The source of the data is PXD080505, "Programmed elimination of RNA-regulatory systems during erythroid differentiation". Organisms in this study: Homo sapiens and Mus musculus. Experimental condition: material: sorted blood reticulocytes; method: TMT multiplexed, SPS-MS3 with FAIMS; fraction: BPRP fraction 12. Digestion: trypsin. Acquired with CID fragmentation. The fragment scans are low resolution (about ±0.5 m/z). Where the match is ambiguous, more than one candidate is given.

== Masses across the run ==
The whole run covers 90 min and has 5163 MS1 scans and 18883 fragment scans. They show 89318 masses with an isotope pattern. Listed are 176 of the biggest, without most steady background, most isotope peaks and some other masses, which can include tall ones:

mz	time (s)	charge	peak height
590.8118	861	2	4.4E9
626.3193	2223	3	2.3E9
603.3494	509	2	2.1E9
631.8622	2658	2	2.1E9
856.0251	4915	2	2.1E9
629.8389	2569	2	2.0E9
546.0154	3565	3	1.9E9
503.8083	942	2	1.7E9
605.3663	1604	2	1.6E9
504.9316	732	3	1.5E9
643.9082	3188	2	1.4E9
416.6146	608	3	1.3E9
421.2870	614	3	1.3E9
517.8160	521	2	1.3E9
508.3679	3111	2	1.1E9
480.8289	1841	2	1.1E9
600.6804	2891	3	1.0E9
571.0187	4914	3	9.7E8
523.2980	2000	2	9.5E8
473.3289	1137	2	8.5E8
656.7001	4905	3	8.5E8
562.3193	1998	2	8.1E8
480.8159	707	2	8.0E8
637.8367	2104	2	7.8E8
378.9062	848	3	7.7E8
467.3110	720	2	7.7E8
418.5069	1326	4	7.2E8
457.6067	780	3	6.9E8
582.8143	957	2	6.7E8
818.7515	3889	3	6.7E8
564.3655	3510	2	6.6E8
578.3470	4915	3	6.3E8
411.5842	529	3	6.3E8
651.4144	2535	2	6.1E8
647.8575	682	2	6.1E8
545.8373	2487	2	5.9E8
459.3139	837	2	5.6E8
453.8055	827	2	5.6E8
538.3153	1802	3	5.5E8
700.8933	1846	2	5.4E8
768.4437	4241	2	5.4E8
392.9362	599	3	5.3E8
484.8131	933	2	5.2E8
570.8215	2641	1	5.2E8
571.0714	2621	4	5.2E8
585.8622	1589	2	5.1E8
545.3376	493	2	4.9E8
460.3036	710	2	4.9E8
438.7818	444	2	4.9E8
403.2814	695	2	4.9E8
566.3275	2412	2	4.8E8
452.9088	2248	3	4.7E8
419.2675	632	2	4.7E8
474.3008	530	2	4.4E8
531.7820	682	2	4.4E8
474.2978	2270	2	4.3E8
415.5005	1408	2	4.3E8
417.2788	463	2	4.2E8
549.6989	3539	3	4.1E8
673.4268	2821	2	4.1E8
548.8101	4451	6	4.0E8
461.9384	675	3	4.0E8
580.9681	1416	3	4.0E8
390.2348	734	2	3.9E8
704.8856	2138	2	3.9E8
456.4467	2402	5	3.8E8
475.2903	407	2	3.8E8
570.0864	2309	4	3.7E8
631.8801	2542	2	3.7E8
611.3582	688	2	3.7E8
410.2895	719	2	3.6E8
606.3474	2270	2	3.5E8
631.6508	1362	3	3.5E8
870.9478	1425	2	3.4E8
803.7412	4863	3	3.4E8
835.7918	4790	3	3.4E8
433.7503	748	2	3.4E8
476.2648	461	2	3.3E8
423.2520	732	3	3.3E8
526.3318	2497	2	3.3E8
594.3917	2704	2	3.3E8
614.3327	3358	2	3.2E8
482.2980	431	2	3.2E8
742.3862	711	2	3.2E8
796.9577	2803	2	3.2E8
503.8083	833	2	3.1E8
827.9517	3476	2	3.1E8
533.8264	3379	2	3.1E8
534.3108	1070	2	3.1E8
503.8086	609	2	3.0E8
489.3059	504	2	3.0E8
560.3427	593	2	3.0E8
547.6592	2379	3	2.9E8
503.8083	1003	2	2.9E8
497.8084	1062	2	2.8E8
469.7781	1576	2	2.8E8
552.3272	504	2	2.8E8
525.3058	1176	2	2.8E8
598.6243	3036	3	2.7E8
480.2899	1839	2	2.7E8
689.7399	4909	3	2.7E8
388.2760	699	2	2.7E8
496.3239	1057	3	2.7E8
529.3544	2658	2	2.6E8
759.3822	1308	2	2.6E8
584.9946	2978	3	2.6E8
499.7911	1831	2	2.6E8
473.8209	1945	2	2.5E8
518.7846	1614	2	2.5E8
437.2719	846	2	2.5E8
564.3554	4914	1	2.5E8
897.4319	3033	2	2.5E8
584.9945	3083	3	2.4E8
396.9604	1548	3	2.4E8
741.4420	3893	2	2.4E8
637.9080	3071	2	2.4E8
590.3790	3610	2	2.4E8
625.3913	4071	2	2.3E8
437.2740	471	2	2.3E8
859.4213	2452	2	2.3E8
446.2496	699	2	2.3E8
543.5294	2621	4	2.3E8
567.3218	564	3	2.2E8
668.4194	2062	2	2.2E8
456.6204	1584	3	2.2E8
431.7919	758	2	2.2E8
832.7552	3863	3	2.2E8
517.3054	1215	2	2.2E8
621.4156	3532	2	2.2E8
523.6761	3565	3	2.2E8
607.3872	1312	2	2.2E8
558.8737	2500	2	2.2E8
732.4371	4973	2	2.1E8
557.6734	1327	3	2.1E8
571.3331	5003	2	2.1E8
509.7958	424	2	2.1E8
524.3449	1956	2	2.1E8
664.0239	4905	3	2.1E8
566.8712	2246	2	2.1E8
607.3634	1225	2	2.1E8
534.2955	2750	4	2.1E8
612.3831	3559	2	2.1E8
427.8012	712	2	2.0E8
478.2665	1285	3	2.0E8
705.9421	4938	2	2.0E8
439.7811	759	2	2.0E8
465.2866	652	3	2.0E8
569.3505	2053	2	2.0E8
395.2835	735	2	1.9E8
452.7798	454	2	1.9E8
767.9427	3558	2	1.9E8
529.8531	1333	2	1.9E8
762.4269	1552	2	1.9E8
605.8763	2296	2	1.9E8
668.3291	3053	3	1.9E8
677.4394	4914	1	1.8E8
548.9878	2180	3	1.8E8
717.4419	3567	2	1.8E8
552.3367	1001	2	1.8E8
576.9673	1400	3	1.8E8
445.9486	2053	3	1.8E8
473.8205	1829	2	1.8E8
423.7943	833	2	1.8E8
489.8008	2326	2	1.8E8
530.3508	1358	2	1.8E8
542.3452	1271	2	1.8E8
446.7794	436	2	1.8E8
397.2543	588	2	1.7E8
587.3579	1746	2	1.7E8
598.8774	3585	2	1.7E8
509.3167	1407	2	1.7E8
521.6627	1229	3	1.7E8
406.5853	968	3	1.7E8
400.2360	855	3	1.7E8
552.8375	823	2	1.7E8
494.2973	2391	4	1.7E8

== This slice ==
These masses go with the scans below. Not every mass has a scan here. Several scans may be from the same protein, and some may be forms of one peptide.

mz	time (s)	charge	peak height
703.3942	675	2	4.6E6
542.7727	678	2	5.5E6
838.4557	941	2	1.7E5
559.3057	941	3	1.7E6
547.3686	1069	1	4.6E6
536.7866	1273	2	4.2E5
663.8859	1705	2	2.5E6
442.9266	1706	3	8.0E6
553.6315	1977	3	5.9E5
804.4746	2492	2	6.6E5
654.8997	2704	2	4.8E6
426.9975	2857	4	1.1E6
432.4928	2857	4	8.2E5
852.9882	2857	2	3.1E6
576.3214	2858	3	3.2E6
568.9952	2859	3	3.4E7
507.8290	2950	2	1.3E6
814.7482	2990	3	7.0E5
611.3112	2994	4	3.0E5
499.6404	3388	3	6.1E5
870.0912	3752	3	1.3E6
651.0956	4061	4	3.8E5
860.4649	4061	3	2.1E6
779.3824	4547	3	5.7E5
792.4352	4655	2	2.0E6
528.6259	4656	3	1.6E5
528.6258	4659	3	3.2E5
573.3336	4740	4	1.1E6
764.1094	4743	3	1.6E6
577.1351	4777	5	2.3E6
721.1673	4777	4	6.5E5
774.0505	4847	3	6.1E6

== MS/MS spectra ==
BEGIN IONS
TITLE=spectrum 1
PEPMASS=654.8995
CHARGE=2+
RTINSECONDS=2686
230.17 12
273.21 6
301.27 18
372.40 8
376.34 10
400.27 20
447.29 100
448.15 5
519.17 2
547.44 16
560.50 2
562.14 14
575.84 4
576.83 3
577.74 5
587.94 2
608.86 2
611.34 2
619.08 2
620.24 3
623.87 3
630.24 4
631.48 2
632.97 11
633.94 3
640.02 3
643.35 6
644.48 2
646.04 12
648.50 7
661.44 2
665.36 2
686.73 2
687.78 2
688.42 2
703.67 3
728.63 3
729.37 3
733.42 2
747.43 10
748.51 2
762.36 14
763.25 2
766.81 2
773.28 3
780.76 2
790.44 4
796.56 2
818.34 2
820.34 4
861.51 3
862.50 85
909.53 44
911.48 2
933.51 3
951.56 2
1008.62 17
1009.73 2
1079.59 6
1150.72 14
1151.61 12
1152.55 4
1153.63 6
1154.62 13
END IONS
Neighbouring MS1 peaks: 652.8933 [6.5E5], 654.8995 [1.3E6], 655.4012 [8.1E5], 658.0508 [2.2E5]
Assigned peaks:
- 376.34: y1+
- 447.29: y2+
- 762.36: y5+
- 909.53: y6+
- 1008.62: y7+
- 301.27: b1+
- 400.27: b2+
- 547.44: b3+
- 648.50: b4+
- 747.43: b5+
- 862.50: b6+
- 933.51: b7+
- 643.35: y4-H2O+
- 729.37: b5-H2O+
- 273.21: a1+
- 372.40: a2+
- 646.04: precursor-H2O++
- 448.15: y2+ M+1
- 748.51: b5+ M+1
- 763.25: y5+ M+1
- 1009.73: y7+ M+1
Candidate: [TMT6plex]-AVFTVDAK[TMT6plex]
How sure: 99%
Also possible: none in contention
From: PAS domain-containing serine/threonine-protein kinase (Pask, Q8CEE6)

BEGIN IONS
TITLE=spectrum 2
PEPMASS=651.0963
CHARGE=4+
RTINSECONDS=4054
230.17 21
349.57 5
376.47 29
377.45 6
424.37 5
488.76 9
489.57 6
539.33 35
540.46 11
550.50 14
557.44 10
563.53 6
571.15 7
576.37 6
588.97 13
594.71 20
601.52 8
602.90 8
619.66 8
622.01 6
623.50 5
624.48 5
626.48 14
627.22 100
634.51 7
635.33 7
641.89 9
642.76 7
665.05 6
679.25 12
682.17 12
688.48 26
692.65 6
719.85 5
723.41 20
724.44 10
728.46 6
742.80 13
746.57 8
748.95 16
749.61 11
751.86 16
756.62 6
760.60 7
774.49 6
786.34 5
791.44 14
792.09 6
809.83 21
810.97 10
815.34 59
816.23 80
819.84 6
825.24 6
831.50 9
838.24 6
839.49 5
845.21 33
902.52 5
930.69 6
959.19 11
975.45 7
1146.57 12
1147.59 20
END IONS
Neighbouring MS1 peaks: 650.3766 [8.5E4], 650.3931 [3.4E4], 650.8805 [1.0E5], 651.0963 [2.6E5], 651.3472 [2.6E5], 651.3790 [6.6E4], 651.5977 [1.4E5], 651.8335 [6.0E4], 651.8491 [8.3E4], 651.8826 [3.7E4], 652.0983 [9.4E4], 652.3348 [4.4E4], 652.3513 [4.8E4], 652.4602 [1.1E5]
Assigned peaks: no ion series assigned
Candidate: no reliable match

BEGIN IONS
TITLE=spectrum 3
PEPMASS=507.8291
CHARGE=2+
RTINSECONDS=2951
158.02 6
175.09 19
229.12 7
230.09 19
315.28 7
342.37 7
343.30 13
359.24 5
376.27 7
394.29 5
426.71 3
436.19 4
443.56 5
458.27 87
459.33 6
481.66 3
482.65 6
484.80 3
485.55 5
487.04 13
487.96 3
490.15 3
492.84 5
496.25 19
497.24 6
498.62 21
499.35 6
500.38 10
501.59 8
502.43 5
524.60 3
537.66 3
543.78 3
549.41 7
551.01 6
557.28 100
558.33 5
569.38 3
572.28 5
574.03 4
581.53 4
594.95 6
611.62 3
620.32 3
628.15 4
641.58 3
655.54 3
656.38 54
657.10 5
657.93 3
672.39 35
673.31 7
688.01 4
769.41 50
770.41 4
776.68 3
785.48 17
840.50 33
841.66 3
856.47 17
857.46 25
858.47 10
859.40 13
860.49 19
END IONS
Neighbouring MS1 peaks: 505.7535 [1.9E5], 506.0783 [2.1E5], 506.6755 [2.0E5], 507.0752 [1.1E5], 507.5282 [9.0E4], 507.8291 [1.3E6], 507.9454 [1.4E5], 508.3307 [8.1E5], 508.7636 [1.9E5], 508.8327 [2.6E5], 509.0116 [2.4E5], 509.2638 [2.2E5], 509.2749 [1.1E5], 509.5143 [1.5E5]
Assigned peaks:
- 175.09: y1+
- 359.24: y3+
- 230.09: y4++
- 672.39: y6+
- 343.30: b1+
- 656.38: b4+
- 769.41: b5+
- 840.50: b6+
- 158.02: y1-NH3+
- 229.12: y2-NH3+
- 315.28: a1+
- 458.27: y4+ or b2+
- 557.28: b3+ or y5+
- 498.62: precursor-H2O++
- 673.31: y6+ M+1
- 770.41: b5+ M+1
- 841.66: b6+ M+1
Candidate: [TMT6plex]-IDVVLAR
How sure: 90%
Also possible: none in contention
From: PAS domain-containing serine/threonine-protein kinase (Pask, Q8CEE6) (or a close relative)

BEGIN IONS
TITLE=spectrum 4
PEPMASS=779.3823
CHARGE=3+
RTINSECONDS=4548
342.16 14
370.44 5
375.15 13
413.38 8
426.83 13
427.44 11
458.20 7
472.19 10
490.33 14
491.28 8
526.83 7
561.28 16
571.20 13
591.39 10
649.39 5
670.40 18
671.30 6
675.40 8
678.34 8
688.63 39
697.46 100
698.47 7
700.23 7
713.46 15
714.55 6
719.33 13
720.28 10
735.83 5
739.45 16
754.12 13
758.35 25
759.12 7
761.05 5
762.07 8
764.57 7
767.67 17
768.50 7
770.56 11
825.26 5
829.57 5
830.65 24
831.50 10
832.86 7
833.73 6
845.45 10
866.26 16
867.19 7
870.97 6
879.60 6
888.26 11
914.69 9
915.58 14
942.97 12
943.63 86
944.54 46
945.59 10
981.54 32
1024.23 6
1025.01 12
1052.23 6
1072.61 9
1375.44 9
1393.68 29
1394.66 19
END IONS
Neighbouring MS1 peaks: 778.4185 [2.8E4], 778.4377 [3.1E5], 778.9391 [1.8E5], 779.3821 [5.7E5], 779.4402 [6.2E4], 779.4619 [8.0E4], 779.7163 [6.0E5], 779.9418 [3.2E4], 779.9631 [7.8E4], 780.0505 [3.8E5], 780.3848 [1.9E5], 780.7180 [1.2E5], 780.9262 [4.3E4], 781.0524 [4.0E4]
Assigned peaks:
- 375.15: y3+
- 490.33: y4+
- 561.28: y5+
- 719.33: y7+
- 866.26: y8+
- 526.83: y10++
- 591.39: y11++
- 1393.68: y13+
- 697.46: y13++
- 754.12: y14++
- 458.20: b2+
- 571.20: b3+
- 670.40: b4+
- 830.65: b5+
- 943.63: b6+
- 678.34: b10++
- 735.83: b11++
- 888.26: b14++
- 1025.01: b17++
- 879.60: b14-H2O++
- 1072.61: b18-H2O++
- 472.19: y4-H2O+ or b6++
- 688.63: y13-H2O++ or y13-NH3++
- 981.54: b16++ or y9+
- 671.30: b4+ M+1
- 831.50: b5+ M+1
- 867.19: y8+ M+1
- 944.54: b6+ M+1
- 1394.66: y13+ M+1
Candidate: [TMT6plex]-LDIVC[Carbamidomethyl]IPDEADM[Oxidation]GTADSLR
How sure: 99%
Also possible: none in contention
From: Translation initiation factor eIF2B subunit gamma (Eif2b3, B1AUN2)

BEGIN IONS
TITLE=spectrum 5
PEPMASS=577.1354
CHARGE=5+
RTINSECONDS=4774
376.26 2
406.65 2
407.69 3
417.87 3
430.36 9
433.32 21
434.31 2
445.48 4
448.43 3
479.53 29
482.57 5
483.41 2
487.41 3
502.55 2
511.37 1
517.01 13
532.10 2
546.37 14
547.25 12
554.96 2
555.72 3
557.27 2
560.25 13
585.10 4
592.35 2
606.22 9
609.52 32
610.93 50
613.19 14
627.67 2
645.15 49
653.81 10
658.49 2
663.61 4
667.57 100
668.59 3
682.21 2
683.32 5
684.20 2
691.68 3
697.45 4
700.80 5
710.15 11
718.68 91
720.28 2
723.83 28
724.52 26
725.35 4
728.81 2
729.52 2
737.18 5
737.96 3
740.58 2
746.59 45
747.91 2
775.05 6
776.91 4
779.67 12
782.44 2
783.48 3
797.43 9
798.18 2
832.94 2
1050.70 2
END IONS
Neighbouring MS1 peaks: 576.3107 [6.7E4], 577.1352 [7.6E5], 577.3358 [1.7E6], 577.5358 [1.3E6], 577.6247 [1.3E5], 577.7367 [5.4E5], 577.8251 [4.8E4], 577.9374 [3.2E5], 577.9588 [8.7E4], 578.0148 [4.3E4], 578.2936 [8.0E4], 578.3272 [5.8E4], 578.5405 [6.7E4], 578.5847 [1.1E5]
Assigned peaks:
- 433.32: y2+
- 546.37: y3+
- 782.44: y5+
- 448.43: y6++
- 609.52: y9++
- 718.68: y11++
- 479.53: y11+++
- 775.05: y12++
- 487.41: b3+
- 697.45: b5+
- 417.87: b6++
- 610.93: b9++
- 667.57: b10++
- 723.83: b11++
- 797.43: b12++
- 746.59: b18+++
- 779.67: b19+++
- 517.01: y7++ or y12+++
- 645.15: y10++ or y4+
- 434.31: y2+ M+1
Candidate: [TMT6plex]-GSLPIHEEQLLFAGQHIHVLGK[TMT6plex]
How sure: 99%
Also possible: none in contention
From: PAS domain-containing serine/threonine-protein kinase (Pask, Q8CEE6)

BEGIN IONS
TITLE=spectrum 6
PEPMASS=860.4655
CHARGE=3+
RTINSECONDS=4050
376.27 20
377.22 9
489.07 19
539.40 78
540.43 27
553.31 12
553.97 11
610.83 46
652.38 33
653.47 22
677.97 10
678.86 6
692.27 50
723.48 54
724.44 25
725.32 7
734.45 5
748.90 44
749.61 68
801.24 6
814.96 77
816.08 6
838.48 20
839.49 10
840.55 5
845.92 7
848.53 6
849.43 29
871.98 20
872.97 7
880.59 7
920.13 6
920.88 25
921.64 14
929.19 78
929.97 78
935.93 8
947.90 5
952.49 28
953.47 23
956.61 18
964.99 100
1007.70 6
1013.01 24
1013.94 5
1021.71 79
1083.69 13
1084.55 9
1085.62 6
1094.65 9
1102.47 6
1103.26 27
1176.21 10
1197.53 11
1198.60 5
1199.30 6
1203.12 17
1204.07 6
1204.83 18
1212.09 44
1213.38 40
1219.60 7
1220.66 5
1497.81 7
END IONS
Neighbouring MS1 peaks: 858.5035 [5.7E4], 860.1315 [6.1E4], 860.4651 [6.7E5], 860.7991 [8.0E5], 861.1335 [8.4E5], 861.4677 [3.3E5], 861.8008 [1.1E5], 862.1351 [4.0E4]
Assigned peaks:
- 376.27: y1+
- 539.40: y2+
- 652.38: y3+
- 723.48: y4+
- 838.48: y5+
- 952.49: y6+
- 1083.69: y7+
- 1197.53: y8+
- 734.45: b2+
- 489.07: b4++
- 553.31: b5++
- 1219.60: b6+
- 610.83: b6++
- 692.27: b7++
- 748.90: b8++
- 929.19: b11++
- 920.13: b11-H2O++
- 540.43: y2+ M+1
- 724.44: y4+ M+1
- 839.49: y5+ M+1
- 1084.55: y7+ M+1
- 1198.60: y8+ M+1
- 1220.66: b6+ M+1
Candidate: [TMT6plex]-FK[TMT6plex]LEENYNMNDALYK[TMT6plex]
How sure: 99%
Also possible: none in contention
From: Serpin B6 (Serpinb6, Q60854)

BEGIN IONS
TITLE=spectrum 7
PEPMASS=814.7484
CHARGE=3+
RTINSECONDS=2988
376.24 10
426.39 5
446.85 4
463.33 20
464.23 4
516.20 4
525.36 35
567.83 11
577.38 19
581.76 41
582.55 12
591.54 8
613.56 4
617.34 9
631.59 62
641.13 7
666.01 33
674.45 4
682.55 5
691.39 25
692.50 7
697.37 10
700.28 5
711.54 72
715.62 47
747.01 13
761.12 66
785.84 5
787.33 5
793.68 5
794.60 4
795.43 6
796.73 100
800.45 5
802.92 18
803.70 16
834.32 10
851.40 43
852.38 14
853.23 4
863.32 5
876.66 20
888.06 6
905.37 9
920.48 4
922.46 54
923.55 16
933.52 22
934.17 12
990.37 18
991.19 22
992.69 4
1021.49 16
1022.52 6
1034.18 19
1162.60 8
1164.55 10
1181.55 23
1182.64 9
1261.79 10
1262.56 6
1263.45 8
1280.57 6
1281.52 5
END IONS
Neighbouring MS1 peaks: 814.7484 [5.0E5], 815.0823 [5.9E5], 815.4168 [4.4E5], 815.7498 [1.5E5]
Assigned peaks:
- 376.24: y1+
- 463.33: y2+
- 577.38: y3+
- 691.39: y4+
- 851.40: y5+
- 426.39: y5++
- 922.46: y6+
- 1021.49: y7+
- 1181.55: y8+
- 591.54: y8++
- 1280.57: y9+
- 697.37: y10++
- 920.48: b6+
- 525.36: b7++
- 1162.60: b8+
- 581.76: b8++
- 1261.79: b9+
- 631.59: b9++
- 711.54: b10++
- 761.12: b11++
- 796.73: b12++
- 876.66: b13++
- 933.52: b14++
- 990.37: b15++
- 1034.18: b16++
- 674.45: y4-NH3+
- 905.37: y6-NH3+
- 1164.55: y8-NH3+
- 834.32: y5-NH3+ or y12-H2O++
- 464.23: y2+ M+1
- 692.50: y4+ M+1
- 852.38: y5+ M+1
- 923.55: y6+ M+1
- 1022.52: y7+ M+1
- 1182.64: y8+ M+1
- 1281.52: y9+ M+1
Candidate: [TMT6plex]-LYGHGYEIVC[Carbamidomethyl]VAC[Carbamidomethyl]NNSK[TMT6plex]
How sure: 99%
Also possible: none in contention
From: Elongator complex protein 2 (Elp2, Q91WG4)

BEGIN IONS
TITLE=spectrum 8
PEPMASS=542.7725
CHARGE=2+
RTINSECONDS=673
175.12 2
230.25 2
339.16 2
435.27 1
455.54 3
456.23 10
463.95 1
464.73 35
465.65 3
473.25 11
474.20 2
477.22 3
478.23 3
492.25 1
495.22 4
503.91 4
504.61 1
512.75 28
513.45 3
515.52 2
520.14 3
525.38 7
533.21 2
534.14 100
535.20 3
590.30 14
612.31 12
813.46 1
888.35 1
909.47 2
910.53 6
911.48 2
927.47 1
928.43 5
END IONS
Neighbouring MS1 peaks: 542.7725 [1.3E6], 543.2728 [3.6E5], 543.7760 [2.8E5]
Assigned peaks: no ion series assigned
Candidate: no reliable match

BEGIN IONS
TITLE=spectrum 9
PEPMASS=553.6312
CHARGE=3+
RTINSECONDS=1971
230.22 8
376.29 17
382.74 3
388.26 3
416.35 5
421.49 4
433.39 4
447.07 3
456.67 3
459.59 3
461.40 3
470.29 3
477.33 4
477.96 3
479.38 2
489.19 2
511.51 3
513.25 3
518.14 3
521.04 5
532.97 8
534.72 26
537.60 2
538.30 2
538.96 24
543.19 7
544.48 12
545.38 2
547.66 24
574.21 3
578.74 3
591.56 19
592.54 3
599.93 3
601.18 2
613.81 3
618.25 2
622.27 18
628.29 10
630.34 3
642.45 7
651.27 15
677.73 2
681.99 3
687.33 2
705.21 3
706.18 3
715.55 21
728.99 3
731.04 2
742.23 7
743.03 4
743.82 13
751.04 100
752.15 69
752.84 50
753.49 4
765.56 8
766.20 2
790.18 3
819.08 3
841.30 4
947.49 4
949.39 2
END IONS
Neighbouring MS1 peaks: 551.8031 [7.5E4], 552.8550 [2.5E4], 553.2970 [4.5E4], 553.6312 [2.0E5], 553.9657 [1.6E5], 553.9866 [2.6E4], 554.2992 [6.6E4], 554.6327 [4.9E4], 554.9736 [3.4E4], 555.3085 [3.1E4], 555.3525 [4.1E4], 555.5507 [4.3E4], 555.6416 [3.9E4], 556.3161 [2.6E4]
Assigned peaks:
- 376.29: y1+
- 477.33: y2+
- 591.56: y3+
- 477.96: y6++
- 622.27: y9++
- 416.35: b2+
- 705.21: b5+
- 388.26: a2+
- 547.66: precursor-H2O+++
- 592.54: y3+ M+1
Candidate: [TMT6plex]-GESAMLVENTK[TMT6plex] and a sodium ion in place of a proton (+21.982 Da), position not fixed by the fragments
How sure: 90%
Also possible: none in contention
From: Reticulon-4 (Rtn4, Q99P72)

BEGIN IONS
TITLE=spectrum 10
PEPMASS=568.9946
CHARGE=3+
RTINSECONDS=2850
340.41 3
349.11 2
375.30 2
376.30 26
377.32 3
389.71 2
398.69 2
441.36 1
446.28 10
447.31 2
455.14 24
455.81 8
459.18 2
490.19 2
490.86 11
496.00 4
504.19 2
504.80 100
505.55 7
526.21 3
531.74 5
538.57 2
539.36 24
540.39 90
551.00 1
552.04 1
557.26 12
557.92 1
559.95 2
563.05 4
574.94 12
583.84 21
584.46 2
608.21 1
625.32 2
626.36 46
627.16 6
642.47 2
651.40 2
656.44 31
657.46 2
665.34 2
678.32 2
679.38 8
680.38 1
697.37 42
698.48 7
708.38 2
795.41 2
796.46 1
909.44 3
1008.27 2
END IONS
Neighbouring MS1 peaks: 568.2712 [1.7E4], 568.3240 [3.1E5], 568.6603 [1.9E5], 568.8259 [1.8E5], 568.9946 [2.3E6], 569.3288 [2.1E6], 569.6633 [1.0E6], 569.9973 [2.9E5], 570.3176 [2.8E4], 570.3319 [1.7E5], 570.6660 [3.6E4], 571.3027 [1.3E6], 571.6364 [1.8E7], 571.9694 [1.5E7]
Assigned peaks:
- 376.30: y1+
- 539.36: y2+
- 626.36: y3+
- 697.37: y4+
- 795.41: b5+
- 909.44: b6+
- 455.14: b6++
- 504.80: b7++
- 540.39: b8++
- 583.84: b9++
- 679.38: y4-H2O+
- 446.28: b6-H2O++
- 574.94: b9-H2O++
- 656.44: b10-H2O++
- 377.32: y1+ M+1
- 627.16: y3+ M+1
- 680.38: y4-H2O+ M+1
- 698.48: y4+ M+1
Candidate: [TMT6plex]-HLDLSNVASYK[TMT6plex]
How sure: 99%
Also possible: none in contention
From: Protein kinase C and casein kinase substrate in neurons protein 2 (Pacsin2, Q9WVE8)

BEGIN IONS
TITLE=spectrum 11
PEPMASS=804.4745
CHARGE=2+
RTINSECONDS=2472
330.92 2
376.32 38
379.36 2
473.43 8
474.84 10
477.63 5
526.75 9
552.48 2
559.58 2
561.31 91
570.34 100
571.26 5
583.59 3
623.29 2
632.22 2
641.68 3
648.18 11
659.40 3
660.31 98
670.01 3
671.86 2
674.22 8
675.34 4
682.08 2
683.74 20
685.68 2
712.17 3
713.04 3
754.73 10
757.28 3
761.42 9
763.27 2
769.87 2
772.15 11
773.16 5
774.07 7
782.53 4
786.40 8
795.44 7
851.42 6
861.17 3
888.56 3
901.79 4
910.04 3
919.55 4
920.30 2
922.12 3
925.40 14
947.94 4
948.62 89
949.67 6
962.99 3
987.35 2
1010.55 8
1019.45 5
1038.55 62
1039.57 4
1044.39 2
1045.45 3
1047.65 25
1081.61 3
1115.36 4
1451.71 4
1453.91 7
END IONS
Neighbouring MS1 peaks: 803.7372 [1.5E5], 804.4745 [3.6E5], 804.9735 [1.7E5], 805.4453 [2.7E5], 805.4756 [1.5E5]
Assigned peaks:
- 376.32: y1+
- 473.43: y2+
- 570.34: y3+
- 948.62: y7+
- 474.84: y7++
- 1047.65: y8+
- 561.31: b3+
- 660.31: b4+
- 757.28: b5+
- 925.40: b7+
- 1038.55: b8+
- 1010.55: a8+
- 795.44: precursor-H2O++
- 571.26: y3+ M+1
- 949.67: y7+ M+1
- 1039.57: b8+ M+1
Candidate: [TMT6plex]-SEDVPPALPPK[TMT6plex]
How sure: 99%
Also possible: none in contention
From: Epidermal growth factor receptor substrate 15 (Eps15, P42567)

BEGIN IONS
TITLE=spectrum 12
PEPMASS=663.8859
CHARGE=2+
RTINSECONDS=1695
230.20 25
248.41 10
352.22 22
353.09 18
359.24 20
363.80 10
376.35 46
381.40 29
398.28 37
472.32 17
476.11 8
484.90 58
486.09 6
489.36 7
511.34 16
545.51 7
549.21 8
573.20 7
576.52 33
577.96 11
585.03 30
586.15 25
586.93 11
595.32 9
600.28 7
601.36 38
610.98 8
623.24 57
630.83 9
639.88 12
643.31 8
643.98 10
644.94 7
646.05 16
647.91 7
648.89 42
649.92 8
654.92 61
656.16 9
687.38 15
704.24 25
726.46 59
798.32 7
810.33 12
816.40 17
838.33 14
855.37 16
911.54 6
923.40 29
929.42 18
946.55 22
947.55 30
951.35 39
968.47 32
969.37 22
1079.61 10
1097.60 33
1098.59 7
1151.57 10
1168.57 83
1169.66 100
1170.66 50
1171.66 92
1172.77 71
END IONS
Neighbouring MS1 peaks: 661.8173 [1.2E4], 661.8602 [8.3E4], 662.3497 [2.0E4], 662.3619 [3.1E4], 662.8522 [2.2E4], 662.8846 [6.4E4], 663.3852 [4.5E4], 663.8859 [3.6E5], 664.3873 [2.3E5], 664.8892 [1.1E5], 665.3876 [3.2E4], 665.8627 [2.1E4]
Assigned peaks:
- 376.35: y1+
- 489.36: y2+
- 576.52: y3+
- 704.24: y4+
- 855.37: y5+
- 968.47: y6+
- 484.90: y6++
- 472.32: b2+
- 623.24: b3+
- 838.33: b5+
- 951.35: b6+
- 687.38: y4-NH3+
- 595.32: a3+
- 359.24: b1+ or y1-NH3+
- 654.92: precursor-H2O++
- 969.37: y6+ M+1
Candidate: [TMT6plex]-ELEQSIK[TMT6plex] plus a sodium ion in place of a proton (+21.982 Da), site not determined
How sure: 90%
Also possible: none in contention
From: Protein kinase C and casein kinase substrate in neurons protein 2 (Pacsin2, Q9WVE8)

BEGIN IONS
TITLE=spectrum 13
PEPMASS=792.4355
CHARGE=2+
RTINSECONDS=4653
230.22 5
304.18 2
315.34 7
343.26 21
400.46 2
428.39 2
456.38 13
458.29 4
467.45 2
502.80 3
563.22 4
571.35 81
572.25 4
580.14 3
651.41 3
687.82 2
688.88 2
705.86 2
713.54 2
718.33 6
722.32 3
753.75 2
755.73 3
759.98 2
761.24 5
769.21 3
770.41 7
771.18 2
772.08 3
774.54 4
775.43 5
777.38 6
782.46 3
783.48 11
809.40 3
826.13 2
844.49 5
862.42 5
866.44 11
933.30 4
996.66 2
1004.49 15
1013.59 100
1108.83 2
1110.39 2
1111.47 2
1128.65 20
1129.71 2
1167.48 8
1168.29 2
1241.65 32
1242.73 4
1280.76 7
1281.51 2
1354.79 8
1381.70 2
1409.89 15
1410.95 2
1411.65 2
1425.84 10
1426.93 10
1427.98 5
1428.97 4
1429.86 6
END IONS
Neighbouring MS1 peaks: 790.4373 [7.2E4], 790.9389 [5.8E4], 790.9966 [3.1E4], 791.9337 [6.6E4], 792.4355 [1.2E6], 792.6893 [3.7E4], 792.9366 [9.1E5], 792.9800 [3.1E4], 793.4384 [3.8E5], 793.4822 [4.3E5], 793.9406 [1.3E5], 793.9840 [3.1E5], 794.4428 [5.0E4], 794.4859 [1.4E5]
Assigned peaks:
- 304.18: y2+
- 580.14: y4+
- 651.41: y5+
- 722.32: y6+
- 809.40: y7+
- 866.44: y8+
- 1013.59: y9+
- 1128.65: y10+
- 1241.65: y11+
- 343.26: b1+
- 456.38: b2+
- 571.35: b3+
- 718.33: b4+
- 775.43: b5+
- 862.42: b6+
- 1004.49: b8+
- 1167.48: b9+
- 1280.76: b10+
- 1409.89: b11+
- 563.22: y4-NH3+
- 844.49: b6-H2O+
- 315.34: a1+
- 428.39: a2+
- 783.48: precursor-H2O++
- 572.25: b3+ M+1
- 1129.71: y10+ M+1
- 1168.29: b9+ M+1
- 1242.73: y11+ M+1
- 1410.95: b11+ M+1
Candidate: [TMT6plex]-LIDFGSAAYLER
How sure: 99%
Also possible: none in contention
From: PAS domain-containing serine/threonine-protein kinase (Pask, Q8CEE6)

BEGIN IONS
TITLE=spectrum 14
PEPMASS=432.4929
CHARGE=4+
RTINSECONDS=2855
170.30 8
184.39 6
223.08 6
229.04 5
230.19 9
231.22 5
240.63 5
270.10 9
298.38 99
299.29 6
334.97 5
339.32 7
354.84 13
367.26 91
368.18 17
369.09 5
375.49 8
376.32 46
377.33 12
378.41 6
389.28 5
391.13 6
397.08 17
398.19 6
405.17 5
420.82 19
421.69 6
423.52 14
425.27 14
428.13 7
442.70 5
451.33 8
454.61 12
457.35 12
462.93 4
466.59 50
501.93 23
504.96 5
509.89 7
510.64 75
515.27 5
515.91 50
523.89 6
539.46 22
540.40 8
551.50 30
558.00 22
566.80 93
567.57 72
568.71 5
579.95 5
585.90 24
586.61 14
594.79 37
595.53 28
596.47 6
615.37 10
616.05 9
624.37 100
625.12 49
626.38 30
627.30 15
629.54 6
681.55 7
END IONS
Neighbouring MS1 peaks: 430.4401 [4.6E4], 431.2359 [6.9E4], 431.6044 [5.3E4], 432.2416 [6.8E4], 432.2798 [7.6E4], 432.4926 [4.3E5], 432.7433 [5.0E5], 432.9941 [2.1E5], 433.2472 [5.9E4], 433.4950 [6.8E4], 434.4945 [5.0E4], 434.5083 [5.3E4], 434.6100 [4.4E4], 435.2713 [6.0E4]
Assigned peaks: no ion series assigned
Candidate: not identified

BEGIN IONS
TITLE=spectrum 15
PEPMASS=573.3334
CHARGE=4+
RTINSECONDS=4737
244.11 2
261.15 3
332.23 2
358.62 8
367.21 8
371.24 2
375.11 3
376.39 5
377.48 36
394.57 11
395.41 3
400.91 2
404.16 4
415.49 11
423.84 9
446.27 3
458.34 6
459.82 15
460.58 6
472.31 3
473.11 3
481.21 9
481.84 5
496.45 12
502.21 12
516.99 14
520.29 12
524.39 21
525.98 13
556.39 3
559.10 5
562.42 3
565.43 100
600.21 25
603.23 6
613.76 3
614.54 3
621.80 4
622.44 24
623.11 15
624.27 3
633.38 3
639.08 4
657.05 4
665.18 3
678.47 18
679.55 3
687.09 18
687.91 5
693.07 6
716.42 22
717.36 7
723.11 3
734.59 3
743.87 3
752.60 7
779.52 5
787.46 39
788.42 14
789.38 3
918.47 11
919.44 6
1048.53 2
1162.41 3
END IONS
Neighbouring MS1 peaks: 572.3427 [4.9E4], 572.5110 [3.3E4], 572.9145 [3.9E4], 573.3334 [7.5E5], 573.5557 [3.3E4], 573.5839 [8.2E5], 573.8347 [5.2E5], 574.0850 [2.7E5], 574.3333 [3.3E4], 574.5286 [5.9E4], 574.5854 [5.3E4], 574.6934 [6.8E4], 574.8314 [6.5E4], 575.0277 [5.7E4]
Assigned peaks:
- 376.39: y1+
- 423.84: y3++
- 481.21: y4++
- 516.99: y5++
- 565.43: y6++
- 622.44: y7++
- 415.49: y7+++
- 687.09: y8++
- 752.60: y9++
- 502.21: y9+++
- 525.98: y10+++
- 472.31: b2+
- 603.23: b3+
- 716.42: b4+
- 787.46: b5+
- 918.47: b6+
- 459.82: b6++
- 524.39: b7++
- 717.36: b4+ M+1
- 788.42: b5+ M+1
- 919.44: b6+ M+1
Candidate: [TMT6plex]-LEMIAMENPADLK[TMT6plex]K[TMT6plex]
How sure: 99%
Also possible: none in contention
From: Ubiquitin-protein ligase E3A (Ube3a, O08759)

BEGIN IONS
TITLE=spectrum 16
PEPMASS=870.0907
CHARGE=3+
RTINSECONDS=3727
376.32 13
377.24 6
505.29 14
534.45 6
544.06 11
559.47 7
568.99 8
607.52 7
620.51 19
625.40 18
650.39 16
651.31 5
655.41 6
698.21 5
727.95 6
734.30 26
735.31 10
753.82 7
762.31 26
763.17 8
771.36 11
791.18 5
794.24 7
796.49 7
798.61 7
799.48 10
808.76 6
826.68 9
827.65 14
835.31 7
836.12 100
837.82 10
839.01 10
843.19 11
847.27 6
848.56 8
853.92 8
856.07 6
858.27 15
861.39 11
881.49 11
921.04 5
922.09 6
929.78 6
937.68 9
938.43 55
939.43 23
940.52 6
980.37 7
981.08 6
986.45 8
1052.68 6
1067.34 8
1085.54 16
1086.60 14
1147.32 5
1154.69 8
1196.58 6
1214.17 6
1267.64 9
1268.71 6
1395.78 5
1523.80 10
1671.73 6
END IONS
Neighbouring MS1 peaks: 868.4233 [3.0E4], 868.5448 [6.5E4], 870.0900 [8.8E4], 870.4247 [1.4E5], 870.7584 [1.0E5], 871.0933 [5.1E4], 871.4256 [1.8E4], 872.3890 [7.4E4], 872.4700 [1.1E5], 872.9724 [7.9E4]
Assigned peaks:
- 376.32: y1+
- 505.29: y2+
- 620.51: y3+
- 734.30: y4+
- 881.49: y5+
- 938.43: y6+
- 1085.54: y7+
- 607.52: y8++
- 727.95: y10++
- 771.36: y11++
- 650.39: b4+
- 1067.34: b8+
- 1154.69: b9+
- 1267.64: b10+
- 1395.78: b11+
- 1523.80: b12+
- 836.12: b13++
- 1052.68: b17++
- 1196.58: y8-NH3+
- 848.56: b6-NH3+
- 568.99: b9-H2O++
- 625.40: b10-H2O++
- 762.31: b12++ or y11-H2O++
- 651.31: b4+ M+1
- 735.31: y4+ M+1
- 939.43: y6+ M+1
- 1268.71: b10+ M+1
Candidate: [TMT6plex]-DTGFSQDSSLQQFGFNDEK[TMT6plex]
How sure: 99%
Also possible: none in contention
From: Protein phosphatase 6, regulatory subunit 3 (Ppp6r3, A0A286YCG3)

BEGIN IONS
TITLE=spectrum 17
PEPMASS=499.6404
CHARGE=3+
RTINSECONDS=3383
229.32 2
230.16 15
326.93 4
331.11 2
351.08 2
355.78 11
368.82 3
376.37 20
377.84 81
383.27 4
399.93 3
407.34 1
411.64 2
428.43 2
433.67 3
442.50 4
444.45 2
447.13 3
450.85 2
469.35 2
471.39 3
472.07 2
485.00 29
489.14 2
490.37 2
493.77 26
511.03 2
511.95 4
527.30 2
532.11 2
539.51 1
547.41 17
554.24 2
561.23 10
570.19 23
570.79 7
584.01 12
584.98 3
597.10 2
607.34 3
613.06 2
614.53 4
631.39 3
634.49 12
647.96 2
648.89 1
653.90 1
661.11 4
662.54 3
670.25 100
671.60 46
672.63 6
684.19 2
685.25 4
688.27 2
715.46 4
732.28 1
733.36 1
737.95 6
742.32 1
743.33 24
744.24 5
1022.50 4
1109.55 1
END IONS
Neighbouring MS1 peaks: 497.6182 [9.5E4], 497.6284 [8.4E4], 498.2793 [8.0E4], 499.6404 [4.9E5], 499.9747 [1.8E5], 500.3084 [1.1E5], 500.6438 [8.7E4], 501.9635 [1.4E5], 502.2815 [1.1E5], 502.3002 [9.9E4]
Assigned peaks: no ion series assigned
Candidate: unknown

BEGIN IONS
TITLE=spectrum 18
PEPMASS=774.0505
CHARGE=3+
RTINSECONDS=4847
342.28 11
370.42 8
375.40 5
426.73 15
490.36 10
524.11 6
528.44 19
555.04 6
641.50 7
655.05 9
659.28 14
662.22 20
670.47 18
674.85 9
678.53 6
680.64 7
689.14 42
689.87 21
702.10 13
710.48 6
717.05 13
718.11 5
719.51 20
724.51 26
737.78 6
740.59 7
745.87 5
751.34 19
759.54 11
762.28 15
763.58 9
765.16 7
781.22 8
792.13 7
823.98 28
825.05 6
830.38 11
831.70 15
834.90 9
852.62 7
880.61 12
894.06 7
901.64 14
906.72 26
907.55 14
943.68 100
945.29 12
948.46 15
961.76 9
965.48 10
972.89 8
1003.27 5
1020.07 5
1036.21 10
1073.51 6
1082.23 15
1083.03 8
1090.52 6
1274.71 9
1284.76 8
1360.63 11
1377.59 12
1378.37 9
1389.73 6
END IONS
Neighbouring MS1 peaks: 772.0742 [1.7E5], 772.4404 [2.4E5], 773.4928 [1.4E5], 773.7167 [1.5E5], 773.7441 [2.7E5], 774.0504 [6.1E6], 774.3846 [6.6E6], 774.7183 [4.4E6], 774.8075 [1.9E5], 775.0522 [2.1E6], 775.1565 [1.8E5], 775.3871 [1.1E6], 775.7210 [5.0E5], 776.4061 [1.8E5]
Relative to scan 4, this peptide measures about 16.00 Da lighter. Shared peaks include that scan's b4+, b6+, b10++, y3+, y4+ and y7+. Moved by the same mass, divided by the ion's charge: that scan's b14++ to 880.61, y13+ to 1377.59, y13++ to 689.14, y14++ to 745.87.
Assigned peaks:
- 375.40: y3+
- 490.36: y4+
- 662.22: y6+
- 719.51: y7+
- 965.48: y9+
- 1377.59: y13+
- 689.14: y13++
- 745.87: y14++
- 670.47: b4+
- 943.68: b6+
- 1284.76: b9+
- 678.53: b10++
- 880.61: b14++
- 1073.51: b18++
- 948.46: y9-NH3+
- 1360.63: y13-NH3+
- 830.38: b5+ or b13++
Candidate: [TMT6plex]-LDIVC[Carbamidomethyl]IPDEADMGTADSLR
How sure: 99%
Also possible: none in contention
From: Translation initiation factor eIF2B subunit gamma (Eif2b3, B1AUN2)

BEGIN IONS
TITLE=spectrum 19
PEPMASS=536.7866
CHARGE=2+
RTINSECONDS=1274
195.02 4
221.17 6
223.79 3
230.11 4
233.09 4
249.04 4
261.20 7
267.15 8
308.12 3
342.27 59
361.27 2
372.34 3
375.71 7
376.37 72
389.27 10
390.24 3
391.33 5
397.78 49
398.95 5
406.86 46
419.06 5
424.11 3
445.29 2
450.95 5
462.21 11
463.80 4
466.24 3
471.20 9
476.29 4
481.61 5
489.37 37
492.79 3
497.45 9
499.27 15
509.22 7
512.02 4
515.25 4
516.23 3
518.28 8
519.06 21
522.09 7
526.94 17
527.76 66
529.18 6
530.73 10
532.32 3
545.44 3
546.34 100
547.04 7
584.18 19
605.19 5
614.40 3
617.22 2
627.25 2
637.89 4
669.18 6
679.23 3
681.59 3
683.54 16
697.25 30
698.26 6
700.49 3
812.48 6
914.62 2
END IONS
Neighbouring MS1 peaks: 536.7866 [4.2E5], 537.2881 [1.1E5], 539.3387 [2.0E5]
Assigned peaks:
- 376.37: y1+
- 489.37: y2+
- 546.34: y3+
- 683.54: y4+
- 342.27: y4++
- 812.48: y5+
- 406.86: y5++
- 261.20: b2+
- 526.94: b4+
- 584.18: b5+
- 697.25: b6+
- 471.20: y2-H2O+
- 509.22: b4-H2O+
- 679.23: b6-H2O+
- 233.09: a2+
- 499.27: a4+
- 527.76: precursor-H2O++
- 698.26: b6+ M+1
Candidate: [Acetyl]-MSEHGIK[TMT6plex]
How sure: 98%
Also possible: none in contention
From: Ubiquitin thioesterase Zranb1 (Zranb1, Q7M760)

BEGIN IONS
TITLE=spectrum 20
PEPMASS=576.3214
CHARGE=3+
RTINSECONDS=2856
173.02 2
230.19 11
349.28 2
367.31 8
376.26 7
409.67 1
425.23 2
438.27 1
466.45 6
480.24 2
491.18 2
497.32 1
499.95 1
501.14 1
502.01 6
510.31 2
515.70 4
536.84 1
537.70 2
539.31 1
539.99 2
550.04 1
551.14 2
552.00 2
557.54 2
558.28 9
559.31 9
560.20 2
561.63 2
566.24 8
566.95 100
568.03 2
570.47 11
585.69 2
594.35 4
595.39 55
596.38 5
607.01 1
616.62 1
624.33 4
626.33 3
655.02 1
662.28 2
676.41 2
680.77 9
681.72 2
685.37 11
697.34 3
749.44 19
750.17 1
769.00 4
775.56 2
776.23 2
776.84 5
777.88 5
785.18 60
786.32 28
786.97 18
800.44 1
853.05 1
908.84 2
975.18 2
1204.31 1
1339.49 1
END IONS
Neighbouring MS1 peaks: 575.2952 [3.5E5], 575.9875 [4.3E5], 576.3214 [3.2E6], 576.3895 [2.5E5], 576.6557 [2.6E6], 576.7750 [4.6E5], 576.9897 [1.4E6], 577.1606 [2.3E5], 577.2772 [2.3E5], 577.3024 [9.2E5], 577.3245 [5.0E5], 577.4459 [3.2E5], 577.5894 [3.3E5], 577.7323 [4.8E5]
Assigned peaks: no ion series assigned
Candidate: unassigned

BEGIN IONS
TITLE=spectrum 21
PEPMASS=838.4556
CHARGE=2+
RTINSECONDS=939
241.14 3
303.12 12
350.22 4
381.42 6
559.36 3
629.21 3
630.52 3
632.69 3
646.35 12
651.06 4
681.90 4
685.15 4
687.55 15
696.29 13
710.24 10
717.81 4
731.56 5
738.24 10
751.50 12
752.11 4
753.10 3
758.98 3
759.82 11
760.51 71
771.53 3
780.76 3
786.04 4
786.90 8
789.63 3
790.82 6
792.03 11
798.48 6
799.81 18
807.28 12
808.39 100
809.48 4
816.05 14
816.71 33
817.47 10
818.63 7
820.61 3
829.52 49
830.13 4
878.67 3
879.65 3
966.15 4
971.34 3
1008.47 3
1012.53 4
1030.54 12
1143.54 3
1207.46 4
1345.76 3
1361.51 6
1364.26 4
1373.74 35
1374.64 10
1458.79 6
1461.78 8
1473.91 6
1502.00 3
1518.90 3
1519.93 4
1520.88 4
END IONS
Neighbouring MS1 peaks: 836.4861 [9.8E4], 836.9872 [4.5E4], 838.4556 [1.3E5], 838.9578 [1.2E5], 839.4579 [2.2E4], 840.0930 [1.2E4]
Assigned peaks:
- 303.12: y2+
- 646.35: y5+
- 738.24: b2+
- 1030.54: b4+
- 1143.54: b5+
- 1373.74: b7+
- 687.55: b7++
- 751.50: b8++
- 1012.53: b4-H2O+
- 1345.76: a7+
- 829.52: precursor-H2O++
- 1374.64: b7+ M+1
Candidate: [TMT6plex]-EK[TMT6plex]YEITEQR with a sodium ion in place of a proton (+21.982 Da) (unlocalised)
How sure: 90%
Also possible: none in contention
From: Large ribosomal subunit protein eL6 (Rpl6, P47911)

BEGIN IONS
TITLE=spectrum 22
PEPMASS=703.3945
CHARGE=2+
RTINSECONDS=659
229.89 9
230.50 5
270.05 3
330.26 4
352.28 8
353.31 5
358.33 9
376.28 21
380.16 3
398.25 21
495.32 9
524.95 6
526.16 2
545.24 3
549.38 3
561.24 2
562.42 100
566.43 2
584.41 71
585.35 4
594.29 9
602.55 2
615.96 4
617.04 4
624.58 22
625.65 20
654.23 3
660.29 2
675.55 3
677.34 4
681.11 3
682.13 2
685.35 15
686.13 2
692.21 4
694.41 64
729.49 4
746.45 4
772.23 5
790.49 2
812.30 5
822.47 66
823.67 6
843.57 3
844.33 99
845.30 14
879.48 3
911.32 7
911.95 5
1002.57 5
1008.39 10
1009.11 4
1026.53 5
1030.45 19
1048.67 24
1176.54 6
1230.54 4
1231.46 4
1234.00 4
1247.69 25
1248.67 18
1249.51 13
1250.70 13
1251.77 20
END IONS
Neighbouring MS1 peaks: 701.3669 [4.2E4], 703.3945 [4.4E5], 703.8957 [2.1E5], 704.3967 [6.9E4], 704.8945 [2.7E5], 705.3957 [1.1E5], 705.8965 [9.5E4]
Assigned peaks: no ion series assigned
Candidate: no reliable match

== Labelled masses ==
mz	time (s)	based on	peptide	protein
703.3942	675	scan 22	no label	-
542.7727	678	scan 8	no label	-
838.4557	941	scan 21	[TMT6plex]-EK[TMT6plex]YEITEQR plus a sodium ion in place of a proton (+21.982 Da), site not determined	Rpl6
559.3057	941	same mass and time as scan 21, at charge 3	[TMT6plex]-EK[TMT6plex]YEITEQR with a sodium ion in place of a proton (+21.982 Da); the site is not settled	Rpl6
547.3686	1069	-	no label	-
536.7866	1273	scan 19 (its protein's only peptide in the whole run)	[Acetyl]-MSEHGIK[TMT6plex]	Zranb1 (rests on one peptide)
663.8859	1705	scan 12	[TMT6plex]-ELEQSIK[TMT6plex] with a sodium ion in place of a proton (+21.982 Da) (unlocalised)	Pacsin2
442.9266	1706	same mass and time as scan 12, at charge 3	[TMT6plex]-ELEQSIK[TMT6plex] and a sodium ion in place of a proton (+21.982 Da), position not fixed by the fragments	Pacsin2
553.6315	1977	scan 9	[TMT6plex]-GESAMLVENTK[TMT6plex], carrying a sodium ion in place of a proton (+21.982 Da) at an undetermined site	Rtn4
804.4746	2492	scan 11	[TMT6plex]-SEDVPPALPPK[TMT6plex]	Eps15
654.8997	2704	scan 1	[TMT6plex]-AVFTVDAK[TMT6plex]	Pask
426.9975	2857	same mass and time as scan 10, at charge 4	[TMT6plex]-HLDLSNVASYK[TMT6plex]	Pacsin2
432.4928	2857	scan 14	no label	-
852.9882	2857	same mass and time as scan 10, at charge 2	[TMT6plex]-HLDLSNVASYK[TMT6plex]	Pacsin2
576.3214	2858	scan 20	no label	-
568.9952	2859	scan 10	[TMT6plex]-HLDLSNVASYK[TMT6plex]	Pacsin2
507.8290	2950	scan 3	[TMT6plex]-IDVVLAR	Pask (or a close relative)
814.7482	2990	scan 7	[TMT6plex]-LYGHGYEIVC[Carbamidomethyl]VAC[Carbamidomethyl]NNSK[TMT6plex]	Elp2
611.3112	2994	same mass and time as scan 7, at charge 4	[TMT6plex]-LYGHGYEIVC[Carbamidomethyl]VAC[Carbamidomethyl]NNSK[TMT6plex]	Elp2
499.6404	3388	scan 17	no label	-
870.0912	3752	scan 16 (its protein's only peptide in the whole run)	[TMT6plex]-DTGFSQDSSLQQFGFNDEK[TMT6plex]	Ppp6r3 (rests on one peptide)
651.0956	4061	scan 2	no label	-
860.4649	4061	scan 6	[TMT6plex]-FK[TMT6plex]LEENYNMNDALYK[TMT6plex]	Serpinb6
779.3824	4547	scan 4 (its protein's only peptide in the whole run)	[TMT6plex]-LDIVC[Carbamidomethyl]IPDEADM[Oxidation]GTADSLR	Eif2b3 (rests on one peptide)
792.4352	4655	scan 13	[TMT6plex]-LIDFGSAAYLER	Pask
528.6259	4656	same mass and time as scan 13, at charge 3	[TMT6plex]-LIDFGSAAYLER	Pask
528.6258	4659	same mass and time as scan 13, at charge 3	[TMT6plex]-LIDFGSAAYLER	Pask
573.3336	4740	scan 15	[TMT6plex]-LEMIAMENPADLK[TMT6plex]K[TMT6plex]	Ube3a
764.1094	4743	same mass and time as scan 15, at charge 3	[TMT6plex]-LEMIAMENPADLK[TMT6plex]K[TMT6plex]	Ube3a
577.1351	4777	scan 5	[TMT6plex]-GSLPIHEEQLLFAGQHIHVLGK[TMT6plex]	Pask
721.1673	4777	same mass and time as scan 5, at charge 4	[TMT6plex]-GSLPIHEEQLLFAGQHIHVLGK[TMT6plex]	Pask
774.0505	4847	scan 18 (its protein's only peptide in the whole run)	[TMT6plex]-LDIVC[Carbamidomethyl]IPDEADMGTADSLR	Eif2b3 (rests on one peptide)

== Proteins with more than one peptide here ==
- Scans 1, 3, 5 and 13: 4 peptides of PAS domain-containing serine/threonine-protein kinase (Pask, Q8CEE6). These scans cover residues 131-138, 437-443, 562-583 and 1204-1215 of its 1383 residues. 1 of the peptides could also come from a close relative.
- Scans 10 and 12: 2 peptides of Protein kinase C and casein kinase substrate in neurons protein 2 (Pacsin2, Q9WVE8). These scans cover residues 254-264 and 269-275 of its 486 residues.